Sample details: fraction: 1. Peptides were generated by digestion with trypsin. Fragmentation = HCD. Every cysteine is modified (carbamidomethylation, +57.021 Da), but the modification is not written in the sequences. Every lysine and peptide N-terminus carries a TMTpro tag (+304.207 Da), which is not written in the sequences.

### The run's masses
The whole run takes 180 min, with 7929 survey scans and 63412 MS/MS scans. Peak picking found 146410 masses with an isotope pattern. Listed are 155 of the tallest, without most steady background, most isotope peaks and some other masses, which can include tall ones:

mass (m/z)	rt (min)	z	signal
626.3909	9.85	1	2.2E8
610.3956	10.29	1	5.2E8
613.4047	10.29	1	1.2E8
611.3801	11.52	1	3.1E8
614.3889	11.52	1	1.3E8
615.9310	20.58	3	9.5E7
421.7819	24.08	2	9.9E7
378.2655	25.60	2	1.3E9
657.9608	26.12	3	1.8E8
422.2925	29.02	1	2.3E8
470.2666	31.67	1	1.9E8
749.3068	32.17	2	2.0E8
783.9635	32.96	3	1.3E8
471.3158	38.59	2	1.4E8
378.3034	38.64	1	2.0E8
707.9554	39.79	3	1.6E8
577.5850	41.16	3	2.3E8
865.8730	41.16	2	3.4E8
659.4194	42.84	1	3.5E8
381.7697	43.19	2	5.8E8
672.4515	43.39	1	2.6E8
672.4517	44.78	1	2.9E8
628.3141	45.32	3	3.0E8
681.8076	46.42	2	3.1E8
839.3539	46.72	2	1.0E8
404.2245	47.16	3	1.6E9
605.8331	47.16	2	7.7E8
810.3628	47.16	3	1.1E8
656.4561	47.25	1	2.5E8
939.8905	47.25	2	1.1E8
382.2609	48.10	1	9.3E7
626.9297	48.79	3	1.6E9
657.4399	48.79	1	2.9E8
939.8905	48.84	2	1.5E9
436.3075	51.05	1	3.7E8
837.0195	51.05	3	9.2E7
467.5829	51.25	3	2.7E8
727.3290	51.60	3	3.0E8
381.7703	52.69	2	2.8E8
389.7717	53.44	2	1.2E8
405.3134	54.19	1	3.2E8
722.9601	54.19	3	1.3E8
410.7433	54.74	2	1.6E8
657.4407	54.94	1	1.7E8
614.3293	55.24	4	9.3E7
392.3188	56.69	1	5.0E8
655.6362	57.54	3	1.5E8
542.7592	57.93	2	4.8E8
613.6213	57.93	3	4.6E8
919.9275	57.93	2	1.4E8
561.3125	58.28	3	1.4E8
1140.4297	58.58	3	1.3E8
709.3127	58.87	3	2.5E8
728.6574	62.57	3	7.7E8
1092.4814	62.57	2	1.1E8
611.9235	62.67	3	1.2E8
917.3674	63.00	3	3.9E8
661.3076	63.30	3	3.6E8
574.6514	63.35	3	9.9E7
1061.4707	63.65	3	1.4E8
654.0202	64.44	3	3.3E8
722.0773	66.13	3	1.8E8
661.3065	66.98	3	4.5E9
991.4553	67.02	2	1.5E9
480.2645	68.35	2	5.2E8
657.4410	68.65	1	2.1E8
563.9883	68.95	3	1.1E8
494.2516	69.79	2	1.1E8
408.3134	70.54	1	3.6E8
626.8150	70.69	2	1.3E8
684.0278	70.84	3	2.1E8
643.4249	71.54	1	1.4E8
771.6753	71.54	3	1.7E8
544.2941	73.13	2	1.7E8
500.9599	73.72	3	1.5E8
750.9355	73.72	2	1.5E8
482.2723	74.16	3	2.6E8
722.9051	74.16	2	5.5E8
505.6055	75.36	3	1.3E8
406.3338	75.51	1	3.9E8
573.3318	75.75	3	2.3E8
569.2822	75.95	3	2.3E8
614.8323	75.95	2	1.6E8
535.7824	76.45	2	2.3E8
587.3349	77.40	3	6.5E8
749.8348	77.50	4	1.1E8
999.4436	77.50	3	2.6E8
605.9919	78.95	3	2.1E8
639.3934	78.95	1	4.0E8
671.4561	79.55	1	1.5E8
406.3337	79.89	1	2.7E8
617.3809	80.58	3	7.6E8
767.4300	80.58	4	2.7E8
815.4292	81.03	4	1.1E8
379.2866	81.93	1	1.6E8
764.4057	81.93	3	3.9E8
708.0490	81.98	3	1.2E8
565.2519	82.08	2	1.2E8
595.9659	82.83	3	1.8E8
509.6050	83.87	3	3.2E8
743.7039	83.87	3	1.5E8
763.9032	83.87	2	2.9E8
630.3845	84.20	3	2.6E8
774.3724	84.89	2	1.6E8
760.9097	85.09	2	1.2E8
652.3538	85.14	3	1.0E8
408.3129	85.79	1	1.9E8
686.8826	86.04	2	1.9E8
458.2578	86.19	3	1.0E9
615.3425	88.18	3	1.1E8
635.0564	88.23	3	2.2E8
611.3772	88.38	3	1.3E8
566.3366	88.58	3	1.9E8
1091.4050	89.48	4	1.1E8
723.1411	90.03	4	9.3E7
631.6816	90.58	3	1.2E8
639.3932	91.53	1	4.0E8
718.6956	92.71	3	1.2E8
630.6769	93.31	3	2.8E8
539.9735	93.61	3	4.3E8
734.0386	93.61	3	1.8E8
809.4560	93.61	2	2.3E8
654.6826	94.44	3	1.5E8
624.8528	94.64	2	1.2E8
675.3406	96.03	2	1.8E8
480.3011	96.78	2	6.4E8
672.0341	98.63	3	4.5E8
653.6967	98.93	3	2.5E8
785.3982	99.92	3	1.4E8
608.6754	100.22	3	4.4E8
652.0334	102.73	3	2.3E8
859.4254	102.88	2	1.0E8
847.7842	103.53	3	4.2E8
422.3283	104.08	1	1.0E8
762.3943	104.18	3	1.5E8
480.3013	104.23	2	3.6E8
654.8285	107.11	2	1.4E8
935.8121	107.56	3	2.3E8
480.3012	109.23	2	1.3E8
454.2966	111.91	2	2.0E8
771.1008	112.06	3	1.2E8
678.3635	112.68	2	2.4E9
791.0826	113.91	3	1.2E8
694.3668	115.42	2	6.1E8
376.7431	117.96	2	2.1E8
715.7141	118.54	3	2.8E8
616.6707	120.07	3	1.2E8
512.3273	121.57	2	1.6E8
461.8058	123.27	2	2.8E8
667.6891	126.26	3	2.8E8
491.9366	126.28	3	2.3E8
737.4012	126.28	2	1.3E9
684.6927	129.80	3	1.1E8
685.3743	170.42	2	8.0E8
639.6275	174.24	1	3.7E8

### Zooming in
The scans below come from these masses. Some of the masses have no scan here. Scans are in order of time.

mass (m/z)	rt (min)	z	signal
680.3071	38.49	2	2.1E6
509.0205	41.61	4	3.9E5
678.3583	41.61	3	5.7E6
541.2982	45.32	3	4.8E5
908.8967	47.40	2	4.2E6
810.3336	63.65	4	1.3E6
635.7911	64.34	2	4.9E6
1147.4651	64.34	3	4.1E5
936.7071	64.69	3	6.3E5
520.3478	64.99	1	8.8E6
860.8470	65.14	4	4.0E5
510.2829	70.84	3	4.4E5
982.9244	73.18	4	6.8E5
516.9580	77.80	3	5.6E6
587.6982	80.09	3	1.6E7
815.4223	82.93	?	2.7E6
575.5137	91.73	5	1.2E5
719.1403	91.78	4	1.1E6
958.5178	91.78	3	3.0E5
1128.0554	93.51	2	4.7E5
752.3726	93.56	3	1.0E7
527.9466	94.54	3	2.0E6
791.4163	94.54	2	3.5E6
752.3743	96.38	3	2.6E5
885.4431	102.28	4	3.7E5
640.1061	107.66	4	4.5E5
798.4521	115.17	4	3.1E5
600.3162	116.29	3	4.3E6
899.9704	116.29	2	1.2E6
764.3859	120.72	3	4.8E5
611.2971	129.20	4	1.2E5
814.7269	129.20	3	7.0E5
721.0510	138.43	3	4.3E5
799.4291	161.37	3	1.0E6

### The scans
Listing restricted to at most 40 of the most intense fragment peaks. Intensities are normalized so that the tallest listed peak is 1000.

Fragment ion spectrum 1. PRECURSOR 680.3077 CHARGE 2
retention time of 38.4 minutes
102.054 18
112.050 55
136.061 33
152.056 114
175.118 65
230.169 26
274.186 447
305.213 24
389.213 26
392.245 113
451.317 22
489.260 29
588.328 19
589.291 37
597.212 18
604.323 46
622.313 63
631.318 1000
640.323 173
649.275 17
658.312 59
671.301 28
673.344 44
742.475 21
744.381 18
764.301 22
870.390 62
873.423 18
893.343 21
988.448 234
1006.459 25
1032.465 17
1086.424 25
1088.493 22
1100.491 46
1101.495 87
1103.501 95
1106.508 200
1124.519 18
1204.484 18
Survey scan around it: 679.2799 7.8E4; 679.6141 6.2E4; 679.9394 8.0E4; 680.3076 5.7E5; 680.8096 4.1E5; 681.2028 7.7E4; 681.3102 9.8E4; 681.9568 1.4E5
Identified fragments: y1 = 175.118, y2 = 274.186, y3 = 389.213, y5 = 589.291, b1 = 392.245, b3 = 604.323, b7 = 1086.424, y6-H3PO4 = 658.312, y8-H3PO4 = 870.390, b4-H3PO4 = 673.344, b5-H3PO4 = 744.381, b6-H3PO4 = 873.423, b7-H3PO4 = 988.448, prec-H3PO4^2+ = 631.318, prec-H2O^2+ = 671.301, imm. E = 102.054, whole tag = 305.213
Top hit: SPDS[+79.9663]AEDVR, probability 99%

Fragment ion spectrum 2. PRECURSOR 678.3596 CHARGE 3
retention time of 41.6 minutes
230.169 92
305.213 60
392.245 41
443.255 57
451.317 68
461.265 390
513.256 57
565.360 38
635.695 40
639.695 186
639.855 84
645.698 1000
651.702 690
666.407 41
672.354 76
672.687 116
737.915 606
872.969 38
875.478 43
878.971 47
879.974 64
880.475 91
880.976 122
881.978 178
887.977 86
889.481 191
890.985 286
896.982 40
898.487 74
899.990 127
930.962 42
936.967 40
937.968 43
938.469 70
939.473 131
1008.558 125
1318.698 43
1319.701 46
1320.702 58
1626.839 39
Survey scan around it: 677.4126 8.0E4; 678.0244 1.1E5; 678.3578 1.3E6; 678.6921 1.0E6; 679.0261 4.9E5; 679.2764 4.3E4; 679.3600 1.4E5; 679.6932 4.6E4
Identified fragments: y1 = 451.317, y2 = 565.360, y3 = 666.407, y7 = 1008.558, y9^2+ = 639.855, y11^2+ = 737.915, b1 = 392.245, b6^2+ = 513.256, b2-H3PO4 = 461.265, prec-H3PO4^3+ = 645.698, prec-H2O^3+ = 672.354, prec-NH3^3+ = 672.687, whole tag = 305.213
Top hit: SS[+79.9663]PVNRPSSATNK, probability 99%

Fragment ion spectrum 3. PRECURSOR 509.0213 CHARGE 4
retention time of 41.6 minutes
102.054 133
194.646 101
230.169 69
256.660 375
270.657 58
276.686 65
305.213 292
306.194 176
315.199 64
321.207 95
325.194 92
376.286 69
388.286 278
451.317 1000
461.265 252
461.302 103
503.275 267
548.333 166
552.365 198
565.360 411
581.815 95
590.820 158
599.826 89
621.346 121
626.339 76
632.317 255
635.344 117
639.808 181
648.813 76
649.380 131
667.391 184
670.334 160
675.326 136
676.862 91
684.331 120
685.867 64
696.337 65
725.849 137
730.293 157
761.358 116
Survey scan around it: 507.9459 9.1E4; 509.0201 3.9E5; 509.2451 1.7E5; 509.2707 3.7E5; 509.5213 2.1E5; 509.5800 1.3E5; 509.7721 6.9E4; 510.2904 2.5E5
Identified fragments: y1 = 451.317, y2 = 565.360, b9^2+ = 648.813, b10^2+ = 684.331, y2-NH3 = 548.333, y3-NH3 = 649.380, y3-NH3^2+ = 325.194, b2-H3PO4 = 461.265, b9-H3PO4^2+ = 599.826, b9-H2O^2+ = 639.808, b10-H3PO4^2+ = 635.344, b10-H2O^2+ = 675.326, b11-H3PO4^2+ = 685.867, b11-H2O^2+ = 725.849, whole tag = 305.213
Top hit: SS[+79.9663]PVNRPSSATNK, probability 60% / S[+79.9663]SPVNRPSSATNK, probability 20%

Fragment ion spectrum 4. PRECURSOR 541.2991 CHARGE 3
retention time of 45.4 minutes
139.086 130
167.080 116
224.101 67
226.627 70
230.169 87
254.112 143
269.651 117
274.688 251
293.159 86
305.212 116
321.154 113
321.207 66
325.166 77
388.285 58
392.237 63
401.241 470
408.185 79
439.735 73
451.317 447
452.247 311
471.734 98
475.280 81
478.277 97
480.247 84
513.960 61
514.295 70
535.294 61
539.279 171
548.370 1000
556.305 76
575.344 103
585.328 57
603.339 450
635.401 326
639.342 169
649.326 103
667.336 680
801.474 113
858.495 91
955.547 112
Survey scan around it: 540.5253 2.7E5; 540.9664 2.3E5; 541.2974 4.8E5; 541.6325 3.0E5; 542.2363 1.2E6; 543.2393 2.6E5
Identified fragments: y1 = 451.317, y2 = 548.370, y2^2+ = 274.688, y3 = 635.401, y5 = 801.474, y5^2+ = 401.241, y6 = 858.495, y7 = 955.547, y7^2+ = 478.277, b1 = 452.247, b2 = 539.279, b3 = 667.336, y5-H2O^2+ = 392.237, b2-CH4SO = 475.280, b3-CH4SO = 603.339, b3-H2O = 649.326, a3 = 639.342, prec-H2O^3+ = 535.294, internal-S[-18.0106]P-CO = 139.086, internal-S[-18.0106]P = 167.080, internal-PGS[-18.0106] = 224.101, internal-S[-18.0106]PS = 254.112, internal-PGS[-18.0106]P = 321.154, internal-PGS[-18.0106]PS = 408.185, whole tag = 305.212
Top hit: M[+15.9949]SQPGS[-18.0106]PSPK, probability 85%

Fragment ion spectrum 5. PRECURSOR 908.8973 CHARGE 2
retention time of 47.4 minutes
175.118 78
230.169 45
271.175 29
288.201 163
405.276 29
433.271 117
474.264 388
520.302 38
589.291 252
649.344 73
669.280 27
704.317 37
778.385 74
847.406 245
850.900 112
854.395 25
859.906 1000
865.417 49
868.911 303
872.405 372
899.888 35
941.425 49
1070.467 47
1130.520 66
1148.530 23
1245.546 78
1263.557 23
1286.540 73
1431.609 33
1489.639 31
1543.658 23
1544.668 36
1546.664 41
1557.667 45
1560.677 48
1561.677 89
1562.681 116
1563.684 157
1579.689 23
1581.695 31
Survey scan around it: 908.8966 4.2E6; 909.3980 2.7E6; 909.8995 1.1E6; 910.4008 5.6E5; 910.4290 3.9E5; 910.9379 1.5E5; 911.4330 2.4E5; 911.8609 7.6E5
Identified fragments: y1 = 175.118, y2 = 288.201, y4 = 474.264, y5 = 589.291, y6 = 704.317, y8 = 872.405, b1 = 433.271, b2 = 520.302, b3 = 649.344, b4 = 778.385, y2-NH3 = 271.175, y8-H2O = 854.395, y9-H3PO4 = 941.425, y10-H3PO4 = 1070.467, y12-H3PO4 = 1286.540, b5-H3PO4 = 847.406, b8-H3PO4 = 1130.520, b9-H3PO4 = 1245.546, b11-H3PO4 = 1431.609, a1 = 405.276, prec-H3PO4^2+ = 859.906, prec-H2O^2+ = 899.888
Top hit: QSEES[+79.9663]PADDGELR, probability 99%

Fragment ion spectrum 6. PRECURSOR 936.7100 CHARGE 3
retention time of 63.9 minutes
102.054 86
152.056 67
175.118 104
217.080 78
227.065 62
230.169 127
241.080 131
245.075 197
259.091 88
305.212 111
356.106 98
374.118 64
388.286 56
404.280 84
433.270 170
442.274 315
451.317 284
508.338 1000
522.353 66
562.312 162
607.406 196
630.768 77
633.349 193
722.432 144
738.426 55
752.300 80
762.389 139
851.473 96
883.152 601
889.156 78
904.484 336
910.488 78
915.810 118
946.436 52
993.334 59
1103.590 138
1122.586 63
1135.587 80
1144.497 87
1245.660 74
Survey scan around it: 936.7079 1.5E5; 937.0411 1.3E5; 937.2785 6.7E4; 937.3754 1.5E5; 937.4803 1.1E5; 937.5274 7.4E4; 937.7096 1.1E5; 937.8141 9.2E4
Identified fragments: y1 = 451.317, y2 = 508.338, y3 = 607.406, y4 = 722.432, y5 = 851.473, b1 = 433.270, b2 = 562.312, b3 = 633.349, b4 = 762.389, b6-H3PO4 = 946.436, internal-EDE-H2O = 356.106, internal-EDE = 374.118, imm. E = 102.054, whole tag = 305.212
Top hit: QEAES[+79.9663]DS[+79.9663]EDEDEEEDVGK, probability 95%

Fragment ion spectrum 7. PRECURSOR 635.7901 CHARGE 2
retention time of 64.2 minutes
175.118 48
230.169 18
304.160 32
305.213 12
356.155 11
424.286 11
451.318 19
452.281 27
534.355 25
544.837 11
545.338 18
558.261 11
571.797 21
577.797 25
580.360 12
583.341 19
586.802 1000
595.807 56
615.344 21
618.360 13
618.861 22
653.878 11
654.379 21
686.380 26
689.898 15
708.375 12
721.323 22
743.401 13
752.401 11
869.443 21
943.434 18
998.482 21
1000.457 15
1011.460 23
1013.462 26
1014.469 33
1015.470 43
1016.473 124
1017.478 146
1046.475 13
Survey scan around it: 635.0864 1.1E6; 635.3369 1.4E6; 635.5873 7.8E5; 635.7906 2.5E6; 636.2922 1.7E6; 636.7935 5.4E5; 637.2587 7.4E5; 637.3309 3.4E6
Identified fragments: y1 = 175.118, y2 = 304.160, b1 = 452.281, b2 = 615.344, b3 = 686.380, b4 = 743.401, y6-H3PO4 = 558.261, y7-H3PO4 = 721.323, b6-H3PO4 = 869.443, b7-H3PO4 = 998.482, a1 = 424.286, prec-H3PO4^2+ = 586.802, whole tag = 305.213
Top hit: FYAGGS[+79.9663]ER, probability 85%

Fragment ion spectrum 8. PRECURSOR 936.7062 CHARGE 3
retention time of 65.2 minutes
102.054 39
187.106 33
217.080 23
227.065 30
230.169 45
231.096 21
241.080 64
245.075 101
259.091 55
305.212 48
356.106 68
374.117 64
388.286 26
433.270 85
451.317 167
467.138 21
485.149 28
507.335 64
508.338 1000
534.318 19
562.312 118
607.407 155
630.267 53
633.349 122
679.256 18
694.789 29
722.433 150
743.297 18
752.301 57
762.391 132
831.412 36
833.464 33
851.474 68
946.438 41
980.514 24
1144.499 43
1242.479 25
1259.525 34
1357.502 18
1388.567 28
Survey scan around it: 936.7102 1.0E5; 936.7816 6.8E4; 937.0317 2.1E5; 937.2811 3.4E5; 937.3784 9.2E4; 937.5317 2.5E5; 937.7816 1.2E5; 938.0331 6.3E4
The same precursor as scan 6. Recurring here: that scan's b2, b3, b4, y1, y2, y3, y4 and y5.
Identified fragments: y1 = 451.317, y2 = 508.338, y3 = 607.407, y4 = 722.433, y5 = 851.474, y6 = 980.514, b1 = 433.270, b2 = 562.312, b3 = 633.349, b4 = 762.391, y5-H2O = 833.464, b5-H3PO4 = 831.412, b6-H3PO4 = 946.438, b8-H3PO4 = 1242.479, b9-H3PO4 = 1357.502, a2 = 534.318, internal-ED-CO = 217.080, internal-ED-H2O = 227.065, internal-EE-CO = 231.096, internal-EE-H2O = 241.080, internal-ED = 245.075, internal-EE = 259.091, internal-EDE-H2O = 356.106, internal-EDE = 374.117, imm. E = 102.054, whole tag = 305.212
Top hit: QEAES[+79.9663]DS[+79.9663]EDEDEEEDVGK, probability 98%

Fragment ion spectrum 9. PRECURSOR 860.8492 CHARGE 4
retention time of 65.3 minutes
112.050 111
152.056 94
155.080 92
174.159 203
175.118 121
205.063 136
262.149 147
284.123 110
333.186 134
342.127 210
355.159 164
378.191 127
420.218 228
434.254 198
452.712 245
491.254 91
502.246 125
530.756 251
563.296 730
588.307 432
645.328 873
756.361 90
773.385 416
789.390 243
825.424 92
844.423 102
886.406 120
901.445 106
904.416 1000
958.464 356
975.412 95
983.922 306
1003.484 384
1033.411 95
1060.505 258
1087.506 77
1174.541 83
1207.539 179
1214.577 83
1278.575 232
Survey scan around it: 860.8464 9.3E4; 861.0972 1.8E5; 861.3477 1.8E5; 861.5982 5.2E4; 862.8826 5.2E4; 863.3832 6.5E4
Identified fragments: y1 = 175.118, y2 = 262.149, y3 = 333.186, y4 = 420.218, y5 = 491.254, y6 = 588.307, y7 = 645.328, y8 = 773.385, y9 = 844.423, y10 = 901.445, y11 = 958.464, y12 = 1087.506, y13 = 1174.541, b1 = 434.254, b2 = 563.296, b4 = 789.390, b5 = 904.416, b6 = 1003.484, b7 = 1060.505, b8 = 1207.539, b9 = 1278.575, y8-NH3 = 756.361, y8-H2O^2+ = 378.191, b5-H2O = 886.406, b9-CH4SO = 1214.577, internal-PG = 155.080, internal-GM[+15.9949] = 205.063, internal-PGE = 284.123, internal-PED = 342.127, internal-APGE = 355.159
Top hit: EEPEDVGM[+15.9949]APGEAS[+79.9663]QGS[+79.9663]DSEGGAQGPASASR, probability 75% / EEPEDVGM[+15.9949]APGEASQGS[+79.9663]DS[+79.9663]EGGAQGPASASR, probability 10% / EEPEDVGM[+15.9949]APGEAS[+79.9663]QGSDS[+79.9663]EGGAQGPASASR, probability 5%

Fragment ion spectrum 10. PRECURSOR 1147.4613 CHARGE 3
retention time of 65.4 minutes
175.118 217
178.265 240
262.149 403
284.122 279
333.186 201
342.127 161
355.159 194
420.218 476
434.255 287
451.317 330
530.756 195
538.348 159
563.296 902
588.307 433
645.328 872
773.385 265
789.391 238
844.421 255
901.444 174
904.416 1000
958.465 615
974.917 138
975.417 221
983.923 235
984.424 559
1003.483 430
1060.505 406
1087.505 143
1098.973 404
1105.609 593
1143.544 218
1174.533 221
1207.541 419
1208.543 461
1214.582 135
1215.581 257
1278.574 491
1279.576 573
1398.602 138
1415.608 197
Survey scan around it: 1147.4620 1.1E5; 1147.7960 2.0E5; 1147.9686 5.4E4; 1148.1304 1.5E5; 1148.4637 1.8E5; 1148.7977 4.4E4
Identified fragments: y1 = 175.118, y2 = 262.149, y3 = 333.186, y4 = 420.218, y6 = 588.307, y7 = 645.328, y8 = 773.385, y9 = 844.421, y10 = 901.444, y11 = 958.465, y12 = 1087.505, y13 = 1174.533, b1 = 434.255, b2 = 563.296, b4 = 789.391, b5 = 904.416, b6 = 1003.483, b7 = 1060.505, b8 = 1207.541, b9 = 1278.574, y16-H3PO4 = 1415.608, b8-CH4SO = 1143.544, b9-CH4SO = 1214.582, internal-PGE = 284.122, internal-PED = 342.127, internal-APGE = 355.159, b8 isotope = 1208.543, b9 isotope = 1279.576
Top hit: EEPEDVGM[+15.9949]APGEAS[+79.9663]QGS[+79.9663]DSEGGAQGPASASR, probability 80% / EEPEDVGM[+15.9949]APGEAS[+79.9663]QGSDS[+79.9663]EGGAQGPASASR, probability 10%

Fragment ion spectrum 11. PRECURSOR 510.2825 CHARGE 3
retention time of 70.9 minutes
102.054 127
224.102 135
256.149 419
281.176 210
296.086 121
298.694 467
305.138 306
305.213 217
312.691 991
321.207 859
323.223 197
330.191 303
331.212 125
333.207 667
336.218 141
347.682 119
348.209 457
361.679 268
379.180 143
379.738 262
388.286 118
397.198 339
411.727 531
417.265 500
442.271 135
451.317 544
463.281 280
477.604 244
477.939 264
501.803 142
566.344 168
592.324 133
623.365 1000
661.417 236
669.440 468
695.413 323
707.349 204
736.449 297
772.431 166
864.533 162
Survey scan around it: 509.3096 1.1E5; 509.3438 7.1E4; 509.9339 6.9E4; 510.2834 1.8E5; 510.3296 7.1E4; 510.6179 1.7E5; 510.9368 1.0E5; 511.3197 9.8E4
Identified fragments: y1 = 451.317, y2 = 566.344, y3 = 623.365, y4 = 736.449, b1 = 442.271, b2^2+ = 305.138, b3^2+ = 361.679, b4^2+ = 397.198, b2-H3PO4^2+ = 256.149, b3-H3PO4^2+ = 312.691, b4-H3PO4 = 695.413, b4-H3PO4^2+ = 348.209, whole tag = 305.213
Top hit: HS[+79.9663]LAIGDK, probability 99%

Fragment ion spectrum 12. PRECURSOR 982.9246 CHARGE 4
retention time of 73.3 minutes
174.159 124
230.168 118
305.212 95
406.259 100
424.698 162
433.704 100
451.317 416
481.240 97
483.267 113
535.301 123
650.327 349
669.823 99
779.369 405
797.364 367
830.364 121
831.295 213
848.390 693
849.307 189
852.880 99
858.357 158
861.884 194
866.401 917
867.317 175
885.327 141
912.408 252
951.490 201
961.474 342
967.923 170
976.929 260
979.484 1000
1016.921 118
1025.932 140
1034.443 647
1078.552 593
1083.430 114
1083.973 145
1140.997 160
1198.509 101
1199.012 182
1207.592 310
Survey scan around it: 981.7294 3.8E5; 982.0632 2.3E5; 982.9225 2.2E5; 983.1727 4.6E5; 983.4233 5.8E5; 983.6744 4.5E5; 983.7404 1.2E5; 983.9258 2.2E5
Identified fragments: y1 = 451.317, y5^2+ = 483.267, y8^2+ = 669.823, y15^2+ = 1083.430, b1 = 406.259, b2 = 535.301, b3 = 650.327, b4 = 779.369, b5 = 866.401, b6 = 979.484, b7 = 1078.552, b8 = 1207.592, y11-H3PO4^2+ = 797.364, y12-H3PO4^2+ = 861.884, y13-H3PO4^2+ = 912.408, y14-H3PO4^2+ = 976.929, y14-H2O^2+ = 1016.921, y15-H3PO4^2+ = 1034.443, y16-H3PO4^2+ = 1083.973, y17-H3PO4^2+ = 1140.997, y18-H3PO4^2+ = 1198.509, b5-H2O = 848.390, b6-H2O = 961.474, a6 = 951.490, whole tag = 305.212, y18-H3PO4^2+ isotope = 1199.012
Top hit: TEDESLVENNDNVDETEGS[+79.9663]EEEDRENDK, probability 95%

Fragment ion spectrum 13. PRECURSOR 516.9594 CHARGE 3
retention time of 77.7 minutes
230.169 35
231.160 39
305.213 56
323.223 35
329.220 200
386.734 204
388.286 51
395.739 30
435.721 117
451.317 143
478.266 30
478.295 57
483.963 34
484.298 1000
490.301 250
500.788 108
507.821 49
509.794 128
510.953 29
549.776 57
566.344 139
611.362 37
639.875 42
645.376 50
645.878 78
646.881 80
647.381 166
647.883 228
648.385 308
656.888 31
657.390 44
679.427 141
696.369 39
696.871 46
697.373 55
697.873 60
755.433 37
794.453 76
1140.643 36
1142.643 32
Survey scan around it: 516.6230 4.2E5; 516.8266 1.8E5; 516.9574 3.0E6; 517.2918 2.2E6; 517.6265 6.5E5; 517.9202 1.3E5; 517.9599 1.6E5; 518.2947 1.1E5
Identified fragments: y1 = 451.317, y2 = 566.344, y3 = 679.427, y4 = 794.453, b1^2+ = 231.160, b4^2+ = 435.721, b6^2+ = 549.776, b3-H3PO4^2+ = 329.220, b4-H3PO4^2+ = 386.734, b6-H3PO4^2+ = 500.788, prec-H3PO4^3+ = 484.298, prec-H2O^3+ = 510.953, whole tag = 305.213
Top hit: RLT[+79.9663]DLDK, probability 98%

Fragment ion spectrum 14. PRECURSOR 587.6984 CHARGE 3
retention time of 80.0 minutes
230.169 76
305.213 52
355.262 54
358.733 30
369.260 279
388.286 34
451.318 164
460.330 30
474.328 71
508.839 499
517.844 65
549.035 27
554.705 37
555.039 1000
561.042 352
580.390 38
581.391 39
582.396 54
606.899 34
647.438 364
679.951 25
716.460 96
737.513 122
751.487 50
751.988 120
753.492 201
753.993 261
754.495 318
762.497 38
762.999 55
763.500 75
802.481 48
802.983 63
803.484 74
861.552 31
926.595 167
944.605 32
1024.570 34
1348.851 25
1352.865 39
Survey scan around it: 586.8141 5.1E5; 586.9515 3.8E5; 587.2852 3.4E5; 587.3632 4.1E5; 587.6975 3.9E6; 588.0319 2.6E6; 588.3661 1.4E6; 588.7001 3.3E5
Identified fragments: y1 = 451.318, y3 = 647.438, y6 = 1024.570, b1 = 737.513, b1^2+ = 369.260, b3^2+ = 474.328, y4-H3PO4 = 716.460, y4-H3PO4^2+ = 358.733, y6-H3PO4 = 926.595, b4-H3PO4^2+ = 508.839, b6-H3PO4^2+ = 606.899, prec-H3PO4^3+ = 555.039, whole tag = 305.213
Top hit: KPLS[+79.9663]PVK, probability 80% / KPIS[+79.9663]PVK, probability 10% / KIPS[+79.9663]PVK, probability 5%

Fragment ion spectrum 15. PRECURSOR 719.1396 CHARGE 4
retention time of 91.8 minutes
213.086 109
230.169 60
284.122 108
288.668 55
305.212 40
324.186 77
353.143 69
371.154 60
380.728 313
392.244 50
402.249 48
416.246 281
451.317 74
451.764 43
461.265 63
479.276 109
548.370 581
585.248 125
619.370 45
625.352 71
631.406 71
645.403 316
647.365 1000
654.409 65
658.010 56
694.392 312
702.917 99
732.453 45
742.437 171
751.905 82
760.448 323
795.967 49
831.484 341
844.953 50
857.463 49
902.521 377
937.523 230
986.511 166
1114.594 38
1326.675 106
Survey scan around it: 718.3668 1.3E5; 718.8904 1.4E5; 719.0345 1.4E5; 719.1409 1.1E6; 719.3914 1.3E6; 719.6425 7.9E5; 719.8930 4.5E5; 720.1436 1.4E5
Identified fragments: y1 = 451.317, y2 = 548.370, y6^2+ = 694.392, y7^2+ = 751.905, y9^2+ = 844.953, y12^2+ = 986.511, y12^3+ = 658.010, b1 = 392.244, b2 = 479.276, b4 = 647.365, b5 = 760.448, b6 = 831.484, b7 = 902.521, b9 = 1114.594, y3-H3PO4 = 631.406, y4-H3PO4^2+ = 380.728, y6-H3PO4^2+ = 645.403, y7-H3PO4^2+ = 702.917, y9-H3PO4^2+ = 795.967, y12-H3PO4^2+ = 937.523, b2-H2O = 461.265, b5-H2O = 742.437, a4 = 619.370, a5 = 732.453, internal-PD = 213.086, internal-APD = 284.122, internal-PDAS = 371.154, internal-PDASVD = 585.248, whole tag = 305.212
Top hit: SSPALAAPDASVDPKET[+79.9663]PK, probability 98%

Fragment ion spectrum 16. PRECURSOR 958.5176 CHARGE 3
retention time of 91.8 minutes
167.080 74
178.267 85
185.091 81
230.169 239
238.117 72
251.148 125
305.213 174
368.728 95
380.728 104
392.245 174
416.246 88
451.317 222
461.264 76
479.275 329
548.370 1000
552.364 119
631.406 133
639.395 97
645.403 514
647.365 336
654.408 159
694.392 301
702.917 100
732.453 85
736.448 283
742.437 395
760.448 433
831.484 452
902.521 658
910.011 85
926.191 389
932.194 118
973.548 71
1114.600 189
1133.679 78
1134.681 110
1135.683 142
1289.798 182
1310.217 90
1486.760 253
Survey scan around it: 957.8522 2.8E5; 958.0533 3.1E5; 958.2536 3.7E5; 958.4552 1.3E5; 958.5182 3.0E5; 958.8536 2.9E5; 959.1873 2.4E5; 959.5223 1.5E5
The same neutral mass as scan 15, at another charge and at about the same time. The peaks in common include scan 15's b4, b5, b6, b7, b9, y1, y2 and y6^2+.
Identified fragments: y1 = 451.317, y2 = 548.370, y6^2+ = 694.392, b1 = 392.245, b2 = 479.275, b4 = 647.365, b5 = 760.448, b6 = 831.484, b7 = 902.521, b9 = 1114.600, b13 = 1486.760, y3-H3PO4 = 631.406, y4-H3PO4^2+ = 380.728, y6-H3PO4 = 1289.798, y6-H3PO4^2+ = 645.403, y7-H3PO4^2+ = 702.917, b2-H2O = 461.264, b5-H2O = 742.437, a5 = 732.453, internal-SP-H2O = 167.080, internal-SP = 185.091, whole tag = 305.213
Top hit: SSPALAAPDASVDPKET[+79.9663]PK, probability 99%

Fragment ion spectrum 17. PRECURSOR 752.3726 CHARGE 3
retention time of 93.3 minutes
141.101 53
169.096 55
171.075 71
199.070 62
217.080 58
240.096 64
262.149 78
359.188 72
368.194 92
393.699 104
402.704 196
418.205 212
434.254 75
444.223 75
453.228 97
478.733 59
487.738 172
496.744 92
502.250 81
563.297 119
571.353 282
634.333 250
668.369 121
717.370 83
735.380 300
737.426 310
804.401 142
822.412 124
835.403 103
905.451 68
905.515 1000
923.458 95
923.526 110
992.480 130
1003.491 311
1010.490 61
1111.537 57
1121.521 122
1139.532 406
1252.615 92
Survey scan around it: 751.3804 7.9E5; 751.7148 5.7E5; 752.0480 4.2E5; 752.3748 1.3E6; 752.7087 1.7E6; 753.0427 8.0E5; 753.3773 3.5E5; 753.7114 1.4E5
Identified fragments: y2 = 262.149, y5 = 571.353, y7 = 835.403, y7^2+ = 418.205, y9 = 1003.491, y9^2+ = 502.250, b1 = 434.254, b2 = 563.297, b3 = 634.333, b4 = 735.380, b5 = 822.412, b6 = 923.458, b7 = 1010.490, b8 = 1139.532, b9 = 1252.615, y7-H3PO4 = 737.426, y9-H3PO4 = 905.515, y13-H3PO4^2+ = 668.369, b4-H2O = 717.370, b5-H2O = 804.401, b6-H2O = 905.451, b7-H2O = 992.480, b8-H2O = 1121.521, a8 = 1111.537, internal-PA-CO = 141.101, internal-PA = 169.096, internal-SE-H2O = 199.070, internal-SE = 217.080
Top hit: EEATSTSEIPAPS[+79.9663]PIVSR, probability 99%

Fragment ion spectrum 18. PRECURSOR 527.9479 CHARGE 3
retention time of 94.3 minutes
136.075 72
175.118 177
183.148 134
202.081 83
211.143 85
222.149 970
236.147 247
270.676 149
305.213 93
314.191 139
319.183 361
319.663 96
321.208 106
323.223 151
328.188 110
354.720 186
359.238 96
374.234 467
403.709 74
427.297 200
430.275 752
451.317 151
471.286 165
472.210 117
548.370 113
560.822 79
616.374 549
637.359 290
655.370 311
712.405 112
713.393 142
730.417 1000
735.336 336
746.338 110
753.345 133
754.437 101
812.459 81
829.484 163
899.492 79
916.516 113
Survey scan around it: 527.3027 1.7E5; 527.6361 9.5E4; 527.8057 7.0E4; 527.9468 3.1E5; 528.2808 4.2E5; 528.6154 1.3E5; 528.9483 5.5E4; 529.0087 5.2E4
Identified fragments: y1 = 175.118, y3 = 359.238, y4 = 430.275, y6 = 616.374, y7 = 730.417, y8 = 829.484, y9 = 916.516, b1 = 472.210, b4 = 753.345, y7-H2O = 712.405, y7-NH3 = 713.393, y8-NH3 = 812.459, y9-NH3 = 899.492, b2-H3PO4 = 471.286, b4-H3PO4 = 655.370, b4-H2O = 735.336, b5-H3PO4 = 754.437, internal-NS = 202.081, whole tag = 305.213
Top hit: S[+79.9663]PPSVNSVAALR, probability 99%

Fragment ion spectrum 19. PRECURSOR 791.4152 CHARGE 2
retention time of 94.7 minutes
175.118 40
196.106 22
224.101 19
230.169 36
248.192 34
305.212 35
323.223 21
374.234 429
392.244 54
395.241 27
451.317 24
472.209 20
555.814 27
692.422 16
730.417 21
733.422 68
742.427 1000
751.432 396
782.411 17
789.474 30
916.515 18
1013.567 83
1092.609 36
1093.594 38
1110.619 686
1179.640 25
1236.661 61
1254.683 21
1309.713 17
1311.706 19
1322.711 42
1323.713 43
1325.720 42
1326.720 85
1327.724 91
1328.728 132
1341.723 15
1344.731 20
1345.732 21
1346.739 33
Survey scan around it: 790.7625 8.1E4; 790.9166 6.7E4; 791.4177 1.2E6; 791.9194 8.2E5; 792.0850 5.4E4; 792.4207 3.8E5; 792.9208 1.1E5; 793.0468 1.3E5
Same neutral mass as scan 18, in a different charge state and at about the same time. Recurring here: scan 18's b1, y1, y7 and y9.
Identified fragments: y1 = 175.118, y7 = 730.417, y9 = 916.515, y10 = 1013.567, y11 = 1110.619, y11^2+ = 555.814, b1 = 472.209, y11-H2O = 1092.609, y11-NH3 = 1093.594, prec-H3PO4^2+ = 742.427, prec-H2O^2+ = 782.411, whole tag = 305.212
Top hit: S[+79.9663]PPSVNSVAALR, probability 70%

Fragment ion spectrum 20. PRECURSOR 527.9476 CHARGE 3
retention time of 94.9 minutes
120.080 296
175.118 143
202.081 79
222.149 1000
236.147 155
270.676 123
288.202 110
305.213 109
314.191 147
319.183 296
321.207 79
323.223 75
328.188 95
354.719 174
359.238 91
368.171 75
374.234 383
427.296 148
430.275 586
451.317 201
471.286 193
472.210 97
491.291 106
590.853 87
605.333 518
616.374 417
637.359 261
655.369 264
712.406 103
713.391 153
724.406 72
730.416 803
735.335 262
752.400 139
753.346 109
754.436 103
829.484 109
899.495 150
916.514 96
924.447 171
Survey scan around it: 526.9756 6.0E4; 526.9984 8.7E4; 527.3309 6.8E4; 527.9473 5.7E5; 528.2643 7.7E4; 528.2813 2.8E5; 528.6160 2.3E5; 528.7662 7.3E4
Same precursor as scan 18. Recurring here: that scan's b4, y1, y3, y4, y6, y7, y8 and y9.
Identified fragments: y1 = 175.118, y2 = 288.202, y3 = 359.238, y4 = 430.275, y6 = 616.374, y7 = 730.416, y8 = 829.484, y9 = 916.514, b1 = 472.210, b4 = 753.346, y7-H2O = 712.406, y7-NH3 = 713.391, y9-NH3 = 899.495, b2-H3PO4 = 471.286, b4-H3PO4 = 655.369, b4-H2O = 735.335, b5-H3PO4 = 754.436, internal-NS = 202.081, whole tag = 305.213
Top hit: S[+79.9663]PPSVNSVAALR, probability 99%

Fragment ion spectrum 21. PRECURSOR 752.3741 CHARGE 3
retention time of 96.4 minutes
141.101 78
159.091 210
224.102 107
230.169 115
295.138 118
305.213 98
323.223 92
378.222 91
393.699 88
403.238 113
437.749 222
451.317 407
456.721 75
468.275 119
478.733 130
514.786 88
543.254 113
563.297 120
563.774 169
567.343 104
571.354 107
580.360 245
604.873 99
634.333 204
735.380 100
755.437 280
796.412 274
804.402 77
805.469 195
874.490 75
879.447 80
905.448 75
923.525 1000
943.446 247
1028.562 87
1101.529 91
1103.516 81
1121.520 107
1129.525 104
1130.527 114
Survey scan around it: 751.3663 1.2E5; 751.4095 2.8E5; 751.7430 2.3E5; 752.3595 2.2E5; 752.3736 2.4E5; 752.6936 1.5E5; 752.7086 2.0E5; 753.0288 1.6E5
Same precursor as scan 17, but 3 min later. A modification may sit on another residue here, which would move the fragments between the two sites. Shared peaks include scan 17's b2, b3, b4 and y5.
Identified fragments: y5 = 571.354, y7 = 755.437, y7^2+ = 378.222, y9 = 923.525, b2 = 563.297, b3 = 634.333, b4 = 735.380, b5-H3PO4 = 804.402, b6-H3PO4 = 905.448, b8-H3PO4 = 1121.520, whole tag = 305.213
Top hit: EEATS[+79.9663]TSEIPAPSPIVSR, probability 50% / EEATSTS[+79.9663]EIPAPSPIVSR, probability 30% / EEATST[+79.9663]SEIPAPSPIVSR, probability 15%

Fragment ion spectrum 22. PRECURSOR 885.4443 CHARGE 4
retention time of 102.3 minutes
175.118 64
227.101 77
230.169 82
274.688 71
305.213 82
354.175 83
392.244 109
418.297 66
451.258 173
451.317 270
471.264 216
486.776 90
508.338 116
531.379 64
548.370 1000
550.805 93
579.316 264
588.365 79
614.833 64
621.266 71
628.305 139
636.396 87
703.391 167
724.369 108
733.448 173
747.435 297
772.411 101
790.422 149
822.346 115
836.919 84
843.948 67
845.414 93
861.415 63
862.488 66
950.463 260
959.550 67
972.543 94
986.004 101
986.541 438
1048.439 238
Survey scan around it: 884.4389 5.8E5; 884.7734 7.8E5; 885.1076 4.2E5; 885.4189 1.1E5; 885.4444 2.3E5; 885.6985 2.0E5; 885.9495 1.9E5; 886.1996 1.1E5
Identified fragments: y1 = 451.317, y2 = 548.370, y2^2+ = 274.688, y4 = 733.448, y5 = 862.488, y14^2+ = 843.948, b1 = 418.297, b2 = 531.379, b4 = 845.414, y6-H2O^2+ = 486.776, b4-H3PO4 = 747.435, b7-H3PO4 = 972.543, internal-PE = 227.101, internal-PGAQ = 354.175, whole tag = 305.213
Top hit: LLS[+79.9663]M[+15.9949]PGAQGAATAGPEPSPATTAAQEGQPK, probability 90%

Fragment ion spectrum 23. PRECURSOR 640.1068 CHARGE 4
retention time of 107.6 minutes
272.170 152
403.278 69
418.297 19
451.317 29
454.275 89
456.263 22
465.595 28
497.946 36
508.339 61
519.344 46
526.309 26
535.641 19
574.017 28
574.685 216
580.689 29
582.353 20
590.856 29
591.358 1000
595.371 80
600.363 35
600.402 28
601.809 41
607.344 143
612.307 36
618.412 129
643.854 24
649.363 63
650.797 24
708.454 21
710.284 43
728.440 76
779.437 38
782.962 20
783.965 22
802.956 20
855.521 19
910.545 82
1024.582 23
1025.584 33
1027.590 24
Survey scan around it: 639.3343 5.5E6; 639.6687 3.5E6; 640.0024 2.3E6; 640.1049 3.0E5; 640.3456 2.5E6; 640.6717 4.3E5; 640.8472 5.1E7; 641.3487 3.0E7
Identified fragments: y1 = 451.317, y2 = 508.339, y3 = 595.371, y4 = 708.454, y5 = 855.521, b7-H3PO4^2+ = 649.363, b10-H3PO4^2+ = 802.956
Top hit: ESTSSKS[+79.9663]PPIFLSGK, probability 55% / ES[+79.9663]TSSKSPPIFLSGK, probability 10% / ESTS[+79.9663]SKSPPIFLSGK, probability 10% / ESTSS[+79.9663]KSPPIFLSGK, probability 10%

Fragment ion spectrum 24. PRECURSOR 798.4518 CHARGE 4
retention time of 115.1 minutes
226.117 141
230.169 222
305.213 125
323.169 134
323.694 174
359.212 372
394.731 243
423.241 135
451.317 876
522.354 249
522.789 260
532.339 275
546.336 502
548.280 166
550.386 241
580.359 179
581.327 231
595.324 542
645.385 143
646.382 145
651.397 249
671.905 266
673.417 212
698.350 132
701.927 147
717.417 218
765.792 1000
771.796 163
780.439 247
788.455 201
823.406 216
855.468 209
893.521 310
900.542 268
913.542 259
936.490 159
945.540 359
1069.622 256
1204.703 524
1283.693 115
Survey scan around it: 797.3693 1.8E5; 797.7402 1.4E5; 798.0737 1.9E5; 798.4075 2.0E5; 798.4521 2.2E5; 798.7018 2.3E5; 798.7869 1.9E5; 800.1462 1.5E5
Identified fragments: y1 = 451.317, y2 = 550.386, y10^2+ = 671.905, y17^2+ = 945.540, b5 = 646.382, b6 = 717.417, b7 = 788.455, y17-CH4SO^2+ = 913.542, b13-H2O = 1283.693, internal-PGA = 226.117, internal-PPGA = 323.169, whole tag = 305.213
Top hit: GAAAAAAGQAGTVPPGAPGAPPLPGM[+15.9949]AIVK, probability 60%

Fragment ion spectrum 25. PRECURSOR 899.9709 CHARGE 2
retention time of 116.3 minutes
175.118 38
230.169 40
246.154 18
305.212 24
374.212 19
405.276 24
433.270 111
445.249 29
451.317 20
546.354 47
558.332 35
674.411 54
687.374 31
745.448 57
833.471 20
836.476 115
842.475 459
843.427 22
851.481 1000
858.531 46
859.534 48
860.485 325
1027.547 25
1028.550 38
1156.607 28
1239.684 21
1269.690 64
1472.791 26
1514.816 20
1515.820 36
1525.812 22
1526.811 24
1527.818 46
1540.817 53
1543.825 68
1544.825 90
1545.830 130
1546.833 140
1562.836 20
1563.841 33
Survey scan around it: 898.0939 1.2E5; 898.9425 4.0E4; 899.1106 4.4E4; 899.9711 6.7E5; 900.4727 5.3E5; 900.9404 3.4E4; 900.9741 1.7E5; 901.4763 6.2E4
Identified fragments: y1 = 175.118, y2 = 246.154, y3 = 374.212, y4 = 445.249, y5 = 558.332, y6 = 687.374, b1 = 433.270, b2 = 546.354, b3 = 674.411, b4 = 745.448, b5 = 858.531, y8-H3PO4 = 843.427, y10-H3PO4 = 1027.547, a1 = 405.276, whole tag = 305.212, b5 isotope = 859.534
Top hit: QLQALS[+79.9663]SELAQAR, probability 50% / QLQALSS[+79.9663]ELAQAR, probability 45%

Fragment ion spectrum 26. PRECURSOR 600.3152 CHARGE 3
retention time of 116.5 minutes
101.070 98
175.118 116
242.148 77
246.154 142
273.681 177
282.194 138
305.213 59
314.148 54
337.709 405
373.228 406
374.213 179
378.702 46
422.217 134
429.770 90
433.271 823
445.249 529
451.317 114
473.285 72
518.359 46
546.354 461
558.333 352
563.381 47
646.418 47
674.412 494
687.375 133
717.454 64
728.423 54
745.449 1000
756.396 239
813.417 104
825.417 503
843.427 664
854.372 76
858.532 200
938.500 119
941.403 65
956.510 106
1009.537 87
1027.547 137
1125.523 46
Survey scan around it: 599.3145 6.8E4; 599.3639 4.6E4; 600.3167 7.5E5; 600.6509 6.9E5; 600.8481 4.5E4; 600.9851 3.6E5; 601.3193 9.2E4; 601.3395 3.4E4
Identified fragments: y1 = 175.118, y2 = 246.154, y3 = 374.213, y4 = 445.249, y5 = 558.333, y6 = 687.375, y7 = 854.372, y8 = 941.403, y10 = 1125.523, b1 = 433.271, b2 = 546.354, b3 = 674.412, b4 = 745.449, b5 = 858.532, y7-H3PO4 = 756.396, y7-H3PO4^2+ = 378.702, y8-H3PO4 = 843.427, y8-H3PO4^2+ = 422.217, y9-H3PO4 = 956.510, y10-H3PO4 = 1027.547, b4-NH3 = 728.423, a2 = 518.359, a3 = 646.418, a4 = 717.454, internal-LQ = 242.148, imm. Q = 101.070, whole tag = 305.213
Top hit: QLQALSS[+79.9663]ELAQAR, probability 99%

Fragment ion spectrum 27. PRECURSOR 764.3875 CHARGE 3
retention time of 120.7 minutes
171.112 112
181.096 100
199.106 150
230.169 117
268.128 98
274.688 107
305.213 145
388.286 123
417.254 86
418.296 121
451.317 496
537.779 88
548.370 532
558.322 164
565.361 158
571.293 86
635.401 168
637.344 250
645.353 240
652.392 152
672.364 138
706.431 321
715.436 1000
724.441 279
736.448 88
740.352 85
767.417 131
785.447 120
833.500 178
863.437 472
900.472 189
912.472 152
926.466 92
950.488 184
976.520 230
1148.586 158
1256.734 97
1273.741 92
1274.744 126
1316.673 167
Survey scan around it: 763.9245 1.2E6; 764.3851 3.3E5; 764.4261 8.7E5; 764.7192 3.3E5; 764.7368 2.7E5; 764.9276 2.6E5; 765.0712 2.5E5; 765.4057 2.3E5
Identified fragments: y1 = 451.317, y2 = 548.370, y2^2+ = 274.688, y3 = 635.401, y4 = 736.448, y5 = 833.500, y5^2+ = 417.254, whole tag = 305.213
Top hit: VRRHSS[+79.9663]PSS[+79.9663]PTSPK, probability 30% / VRRHSSPS[+79.9663]S[+79.9663]PTSPK, probability 20% / VRRHS[+79.9663]S[+79.9663]PSSPTSPK, probability 10% / VRRHS[+79.9663]SPSS[+79.9663]PTSPK, probability 10%

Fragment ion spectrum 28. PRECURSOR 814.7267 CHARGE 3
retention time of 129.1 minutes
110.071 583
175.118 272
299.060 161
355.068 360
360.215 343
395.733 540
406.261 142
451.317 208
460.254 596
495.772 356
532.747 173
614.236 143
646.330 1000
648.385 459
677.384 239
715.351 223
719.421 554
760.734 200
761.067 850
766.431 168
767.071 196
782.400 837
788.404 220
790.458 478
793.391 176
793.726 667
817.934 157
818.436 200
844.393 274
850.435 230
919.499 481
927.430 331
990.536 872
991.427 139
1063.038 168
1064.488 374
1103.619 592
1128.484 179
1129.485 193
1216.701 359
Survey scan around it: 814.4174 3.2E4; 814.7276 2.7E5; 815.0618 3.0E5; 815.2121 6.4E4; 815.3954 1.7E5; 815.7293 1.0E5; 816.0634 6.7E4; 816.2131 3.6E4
Identified fragments: y1 = 175.118, y5 = 646.330, b1 = 406.261, b3 = 648.385, b4 = 719.421, b5 = 790.458, b6 = 919.499, b7 = 990.536, b8 = 1103.619, b9 = 1216.701, b10^2+ = 677.384, y6-H3PO4 = 715.351, y7-H3PO4 = 844.393, y8-H3PO4 = 991.427, y9-H3PO4 = 1128.484, prec-CH4SO^3+ = 793.391, imm. H = 110.071, y9-H3PO4 isotope = 1129.485
Top hit: TIEAAEALLHM[+15.9949]ES[+79.9663]PTCLR, probability 98%

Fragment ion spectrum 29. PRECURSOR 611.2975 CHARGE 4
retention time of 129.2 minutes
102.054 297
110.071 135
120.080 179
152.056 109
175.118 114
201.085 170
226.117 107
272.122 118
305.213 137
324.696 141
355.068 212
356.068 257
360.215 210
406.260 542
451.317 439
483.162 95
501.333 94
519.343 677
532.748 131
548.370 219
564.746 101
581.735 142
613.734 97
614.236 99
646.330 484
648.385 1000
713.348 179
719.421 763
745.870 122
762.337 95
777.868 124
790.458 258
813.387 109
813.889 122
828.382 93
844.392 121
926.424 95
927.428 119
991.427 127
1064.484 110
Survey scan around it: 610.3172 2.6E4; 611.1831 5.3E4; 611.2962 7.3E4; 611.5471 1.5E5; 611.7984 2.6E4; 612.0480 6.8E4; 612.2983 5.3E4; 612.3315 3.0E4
The same neutral mass as scan 28, at another charge and at about the same time. The peaks in common include scan 28's b1, b3, b4, b5, y1 and y5.
Identified fragments: y1 = 175.118, y5 = 646.330, y9^2+ = 613.734, y12^2+ = 762.337, b1 = 406.260, b2 = 519.343, b3 = 648.385, b4 = 719.421, b5 = 790.458, y7-H3PO4 = 844.392, y8-H3PO4 = 991.427, y9-H3PO4^2+ = 564.746, y9-CH4SO^2+ = 581.735, y12-H3PO4^2+ = 713.348, y13-H3PO4^2+ = 777.868, y14-H3PO4^2+ = 813.387, b2-H2O = 501.333, internal-EA = 201.085, internal-EAA = 272.122, imm. E = 102.054, imm. H = 110.071, whole tag = 305.213, y9^2+ isotope = 614.236, y14-H3PO4^2+ isotope = 813.889
Top hit: TIEAAEALLHM[+15.9949]ES[+79.9663]PTCLR, probability 95%

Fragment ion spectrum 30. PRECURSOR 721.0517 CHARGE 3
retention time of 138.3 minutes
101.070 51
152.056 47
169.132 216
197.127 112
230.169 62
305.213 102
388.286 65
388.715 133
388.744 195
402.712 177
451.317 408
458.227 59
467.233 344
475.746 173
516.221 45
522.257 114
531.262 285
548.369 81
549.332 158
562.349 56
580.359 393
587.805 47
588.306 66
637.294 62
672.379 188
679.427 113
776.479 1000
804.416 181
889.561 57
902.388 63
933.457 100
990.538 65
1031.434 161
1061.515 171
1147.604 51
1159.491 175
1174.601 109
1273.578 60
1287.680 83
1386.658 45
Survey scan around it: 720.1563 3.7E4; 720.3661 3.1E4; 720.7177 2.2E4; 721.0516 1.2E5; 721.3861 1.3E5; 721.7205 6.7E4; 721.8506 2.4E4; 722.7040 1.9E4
Identified fragments: y1 = 451.317, y2 = 580.359, y3 = 679.427, y4 = 776.479, y4^2+ = 388.744, y5 = 889.561, b2 = 549.332, b5 = 902.388, b6 = 1031.434, b7 = 1159.491, y2-H2O = 562.349, b5-H3PO4 = 804.416, b6-H3PO4 = 933.457, b7-H3PO4 = 1061.515, b8-H3PO4 = 1174.601, b9-H3PO4 = 1287.680, internal-PV-CO = 169.132, internal-PV = 197.127, imm. Q = 101.070, whole tag = 305.213
Top hit: PFGS[+79.9663]EEQLLPVEK, probability 99%

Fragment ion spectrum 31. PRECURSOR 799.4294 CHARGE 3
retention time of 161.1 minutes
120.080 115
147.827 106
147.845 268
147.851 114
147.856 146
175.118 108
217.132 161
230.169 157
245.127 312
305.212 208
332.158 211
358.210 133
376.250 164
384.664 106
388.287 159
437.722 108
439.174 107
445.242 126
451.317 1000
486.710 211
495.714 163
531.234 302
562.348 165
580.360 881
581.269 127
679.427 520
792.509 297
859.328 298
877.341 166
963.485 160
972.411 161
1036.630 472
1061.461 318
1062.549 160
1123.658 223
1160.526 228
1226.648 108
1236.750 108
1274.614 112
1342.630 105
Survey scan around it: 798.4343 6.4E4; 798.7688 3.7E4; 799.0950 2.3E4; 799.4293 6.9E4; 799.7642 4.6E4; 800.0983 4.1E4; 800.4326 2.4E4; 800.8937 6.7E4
Identified fragments: y1 = 451.317, y2 = 580.360, y3 = 679.427, y4 = 792.509, y6 = 1036.630, y7 = 1123.658, y8 = 1236.750, b1 = 376.250, b5 = 877.341, b7 = 1061.461, b8 = 1160.526, y2-H2O = 562.348, b5-H2O = 859.328, b6-H2O = 972.411, b7-H3PO4 = 963.485, b8-H3PO4 = 1062.549, b10-H2O = 1342.630, internal-PF-CO = 217.132, internal-PF = 245.127, internal-SPF = 332.158, internal-PFL = 358.210, internal-ISPF = 445.242, imm. F = 120.080, whole tag = 305.212
Top hit: ASS[+79.9663]CSLAVISPFLVEK, probability 60% / AS[+79.9663]SCSLAVISPFLVEK, probability 35%

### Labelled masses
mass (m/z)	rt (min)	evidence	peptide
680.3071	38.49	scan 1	SPDS[+79.9663]AEDVR
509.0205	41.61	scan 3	SS[+79.9663]PVNRPSSATNK (uncertain)
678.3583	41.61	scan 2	SS[+79.9663]PVNRPSSATNK
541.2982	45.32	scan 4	M[+15.9949]SQPGS[-18.0106]PSPK
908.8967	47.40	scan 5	QSEES[+79.9663]PADDGELR
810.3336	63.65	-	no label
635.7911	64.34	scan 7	FYAGGS[+79.9663]ER
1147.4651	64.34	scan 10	EEPEDVGM[+15.9949]APGEAS[+79.9663]QGS[+79.9663]DSEGGAQGPASASR (site uncertain)
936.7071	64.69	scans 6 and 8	QEAES[+79.9663]DS[+79.9663]EDEDEEEDVGK
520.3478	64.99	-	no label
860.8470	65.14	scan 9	EEPEDVGM[+15.9949]APGEAS[+79.9663]QGS[+79.9663]DSEGGAQGPASASR (site uncertain)
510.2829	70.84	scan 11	HS[+79.9663]LAIGDK
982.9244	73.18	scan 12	TEDESLVENNDNVDETEGS[+79.9663]EEEDRENDK
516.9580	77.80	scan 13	RLT[+79.9663]DLDK
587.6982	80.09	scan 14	KPLS[+79.9663]PVK (I or L uncertain)
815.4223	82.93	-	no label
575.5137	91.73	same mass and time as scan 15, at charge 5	SSPALAAPDASVDPKET[+79.9663]PK
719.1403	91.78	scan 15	SSPALAAPDASVDPKET[+79.9663]PK
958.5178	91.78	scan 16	SSPALAAPDASVDPKET[+79.9663]PK
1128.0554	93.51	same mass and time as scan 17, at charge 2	EEATSTSEIPAPS[+79.9663]PIVSR
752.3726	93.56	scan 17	EEATSTSEIPAPS[+79.9663]PIVSR
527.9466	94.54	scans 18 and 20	S[+79.9663]PPSVNSVAALR
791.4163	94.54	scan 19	S[+79.9663]PPSVNSVAALR (uncertain)
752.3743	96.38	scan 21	EEATS[+79.9663]TSEIPAPSPIVSR (site uncertain)
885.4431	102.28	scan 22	LLS[+79.9663]M[+15.9949]PGAQGAATAGPEPSPATTAAQEGQPK
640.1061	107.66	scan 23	ESTSSKS[+79.9663]PPIFLSGK (site uncertain)
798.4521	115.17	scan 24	GAAAAAAGQAGTVPPGAPGAPPLPGM[+15.9949]AIVK (uncertain)
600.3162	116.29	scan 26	QLQALSS[+79.9663]ELAQAR
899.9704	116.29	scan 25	QLQALS[+79.9663]SELAQAR (site uncertain)
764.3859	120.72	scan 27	VRRHSS[+79.9663]PSS[+79.9663]PTSPK (only a guess)
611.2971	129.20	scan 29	TIEAAEALLHM[+15.9949]ES[+79.9663]PTCLR
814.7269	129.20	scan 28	TIEAAEALLHM[+15.9949]ES[+79.9663]PTCLR
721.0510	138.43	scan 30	PFGS[+79.9663]EEQLLPVEK
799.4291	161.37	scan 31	ASS[+79.9663]CSLAVISPFLVEK (site uncertain)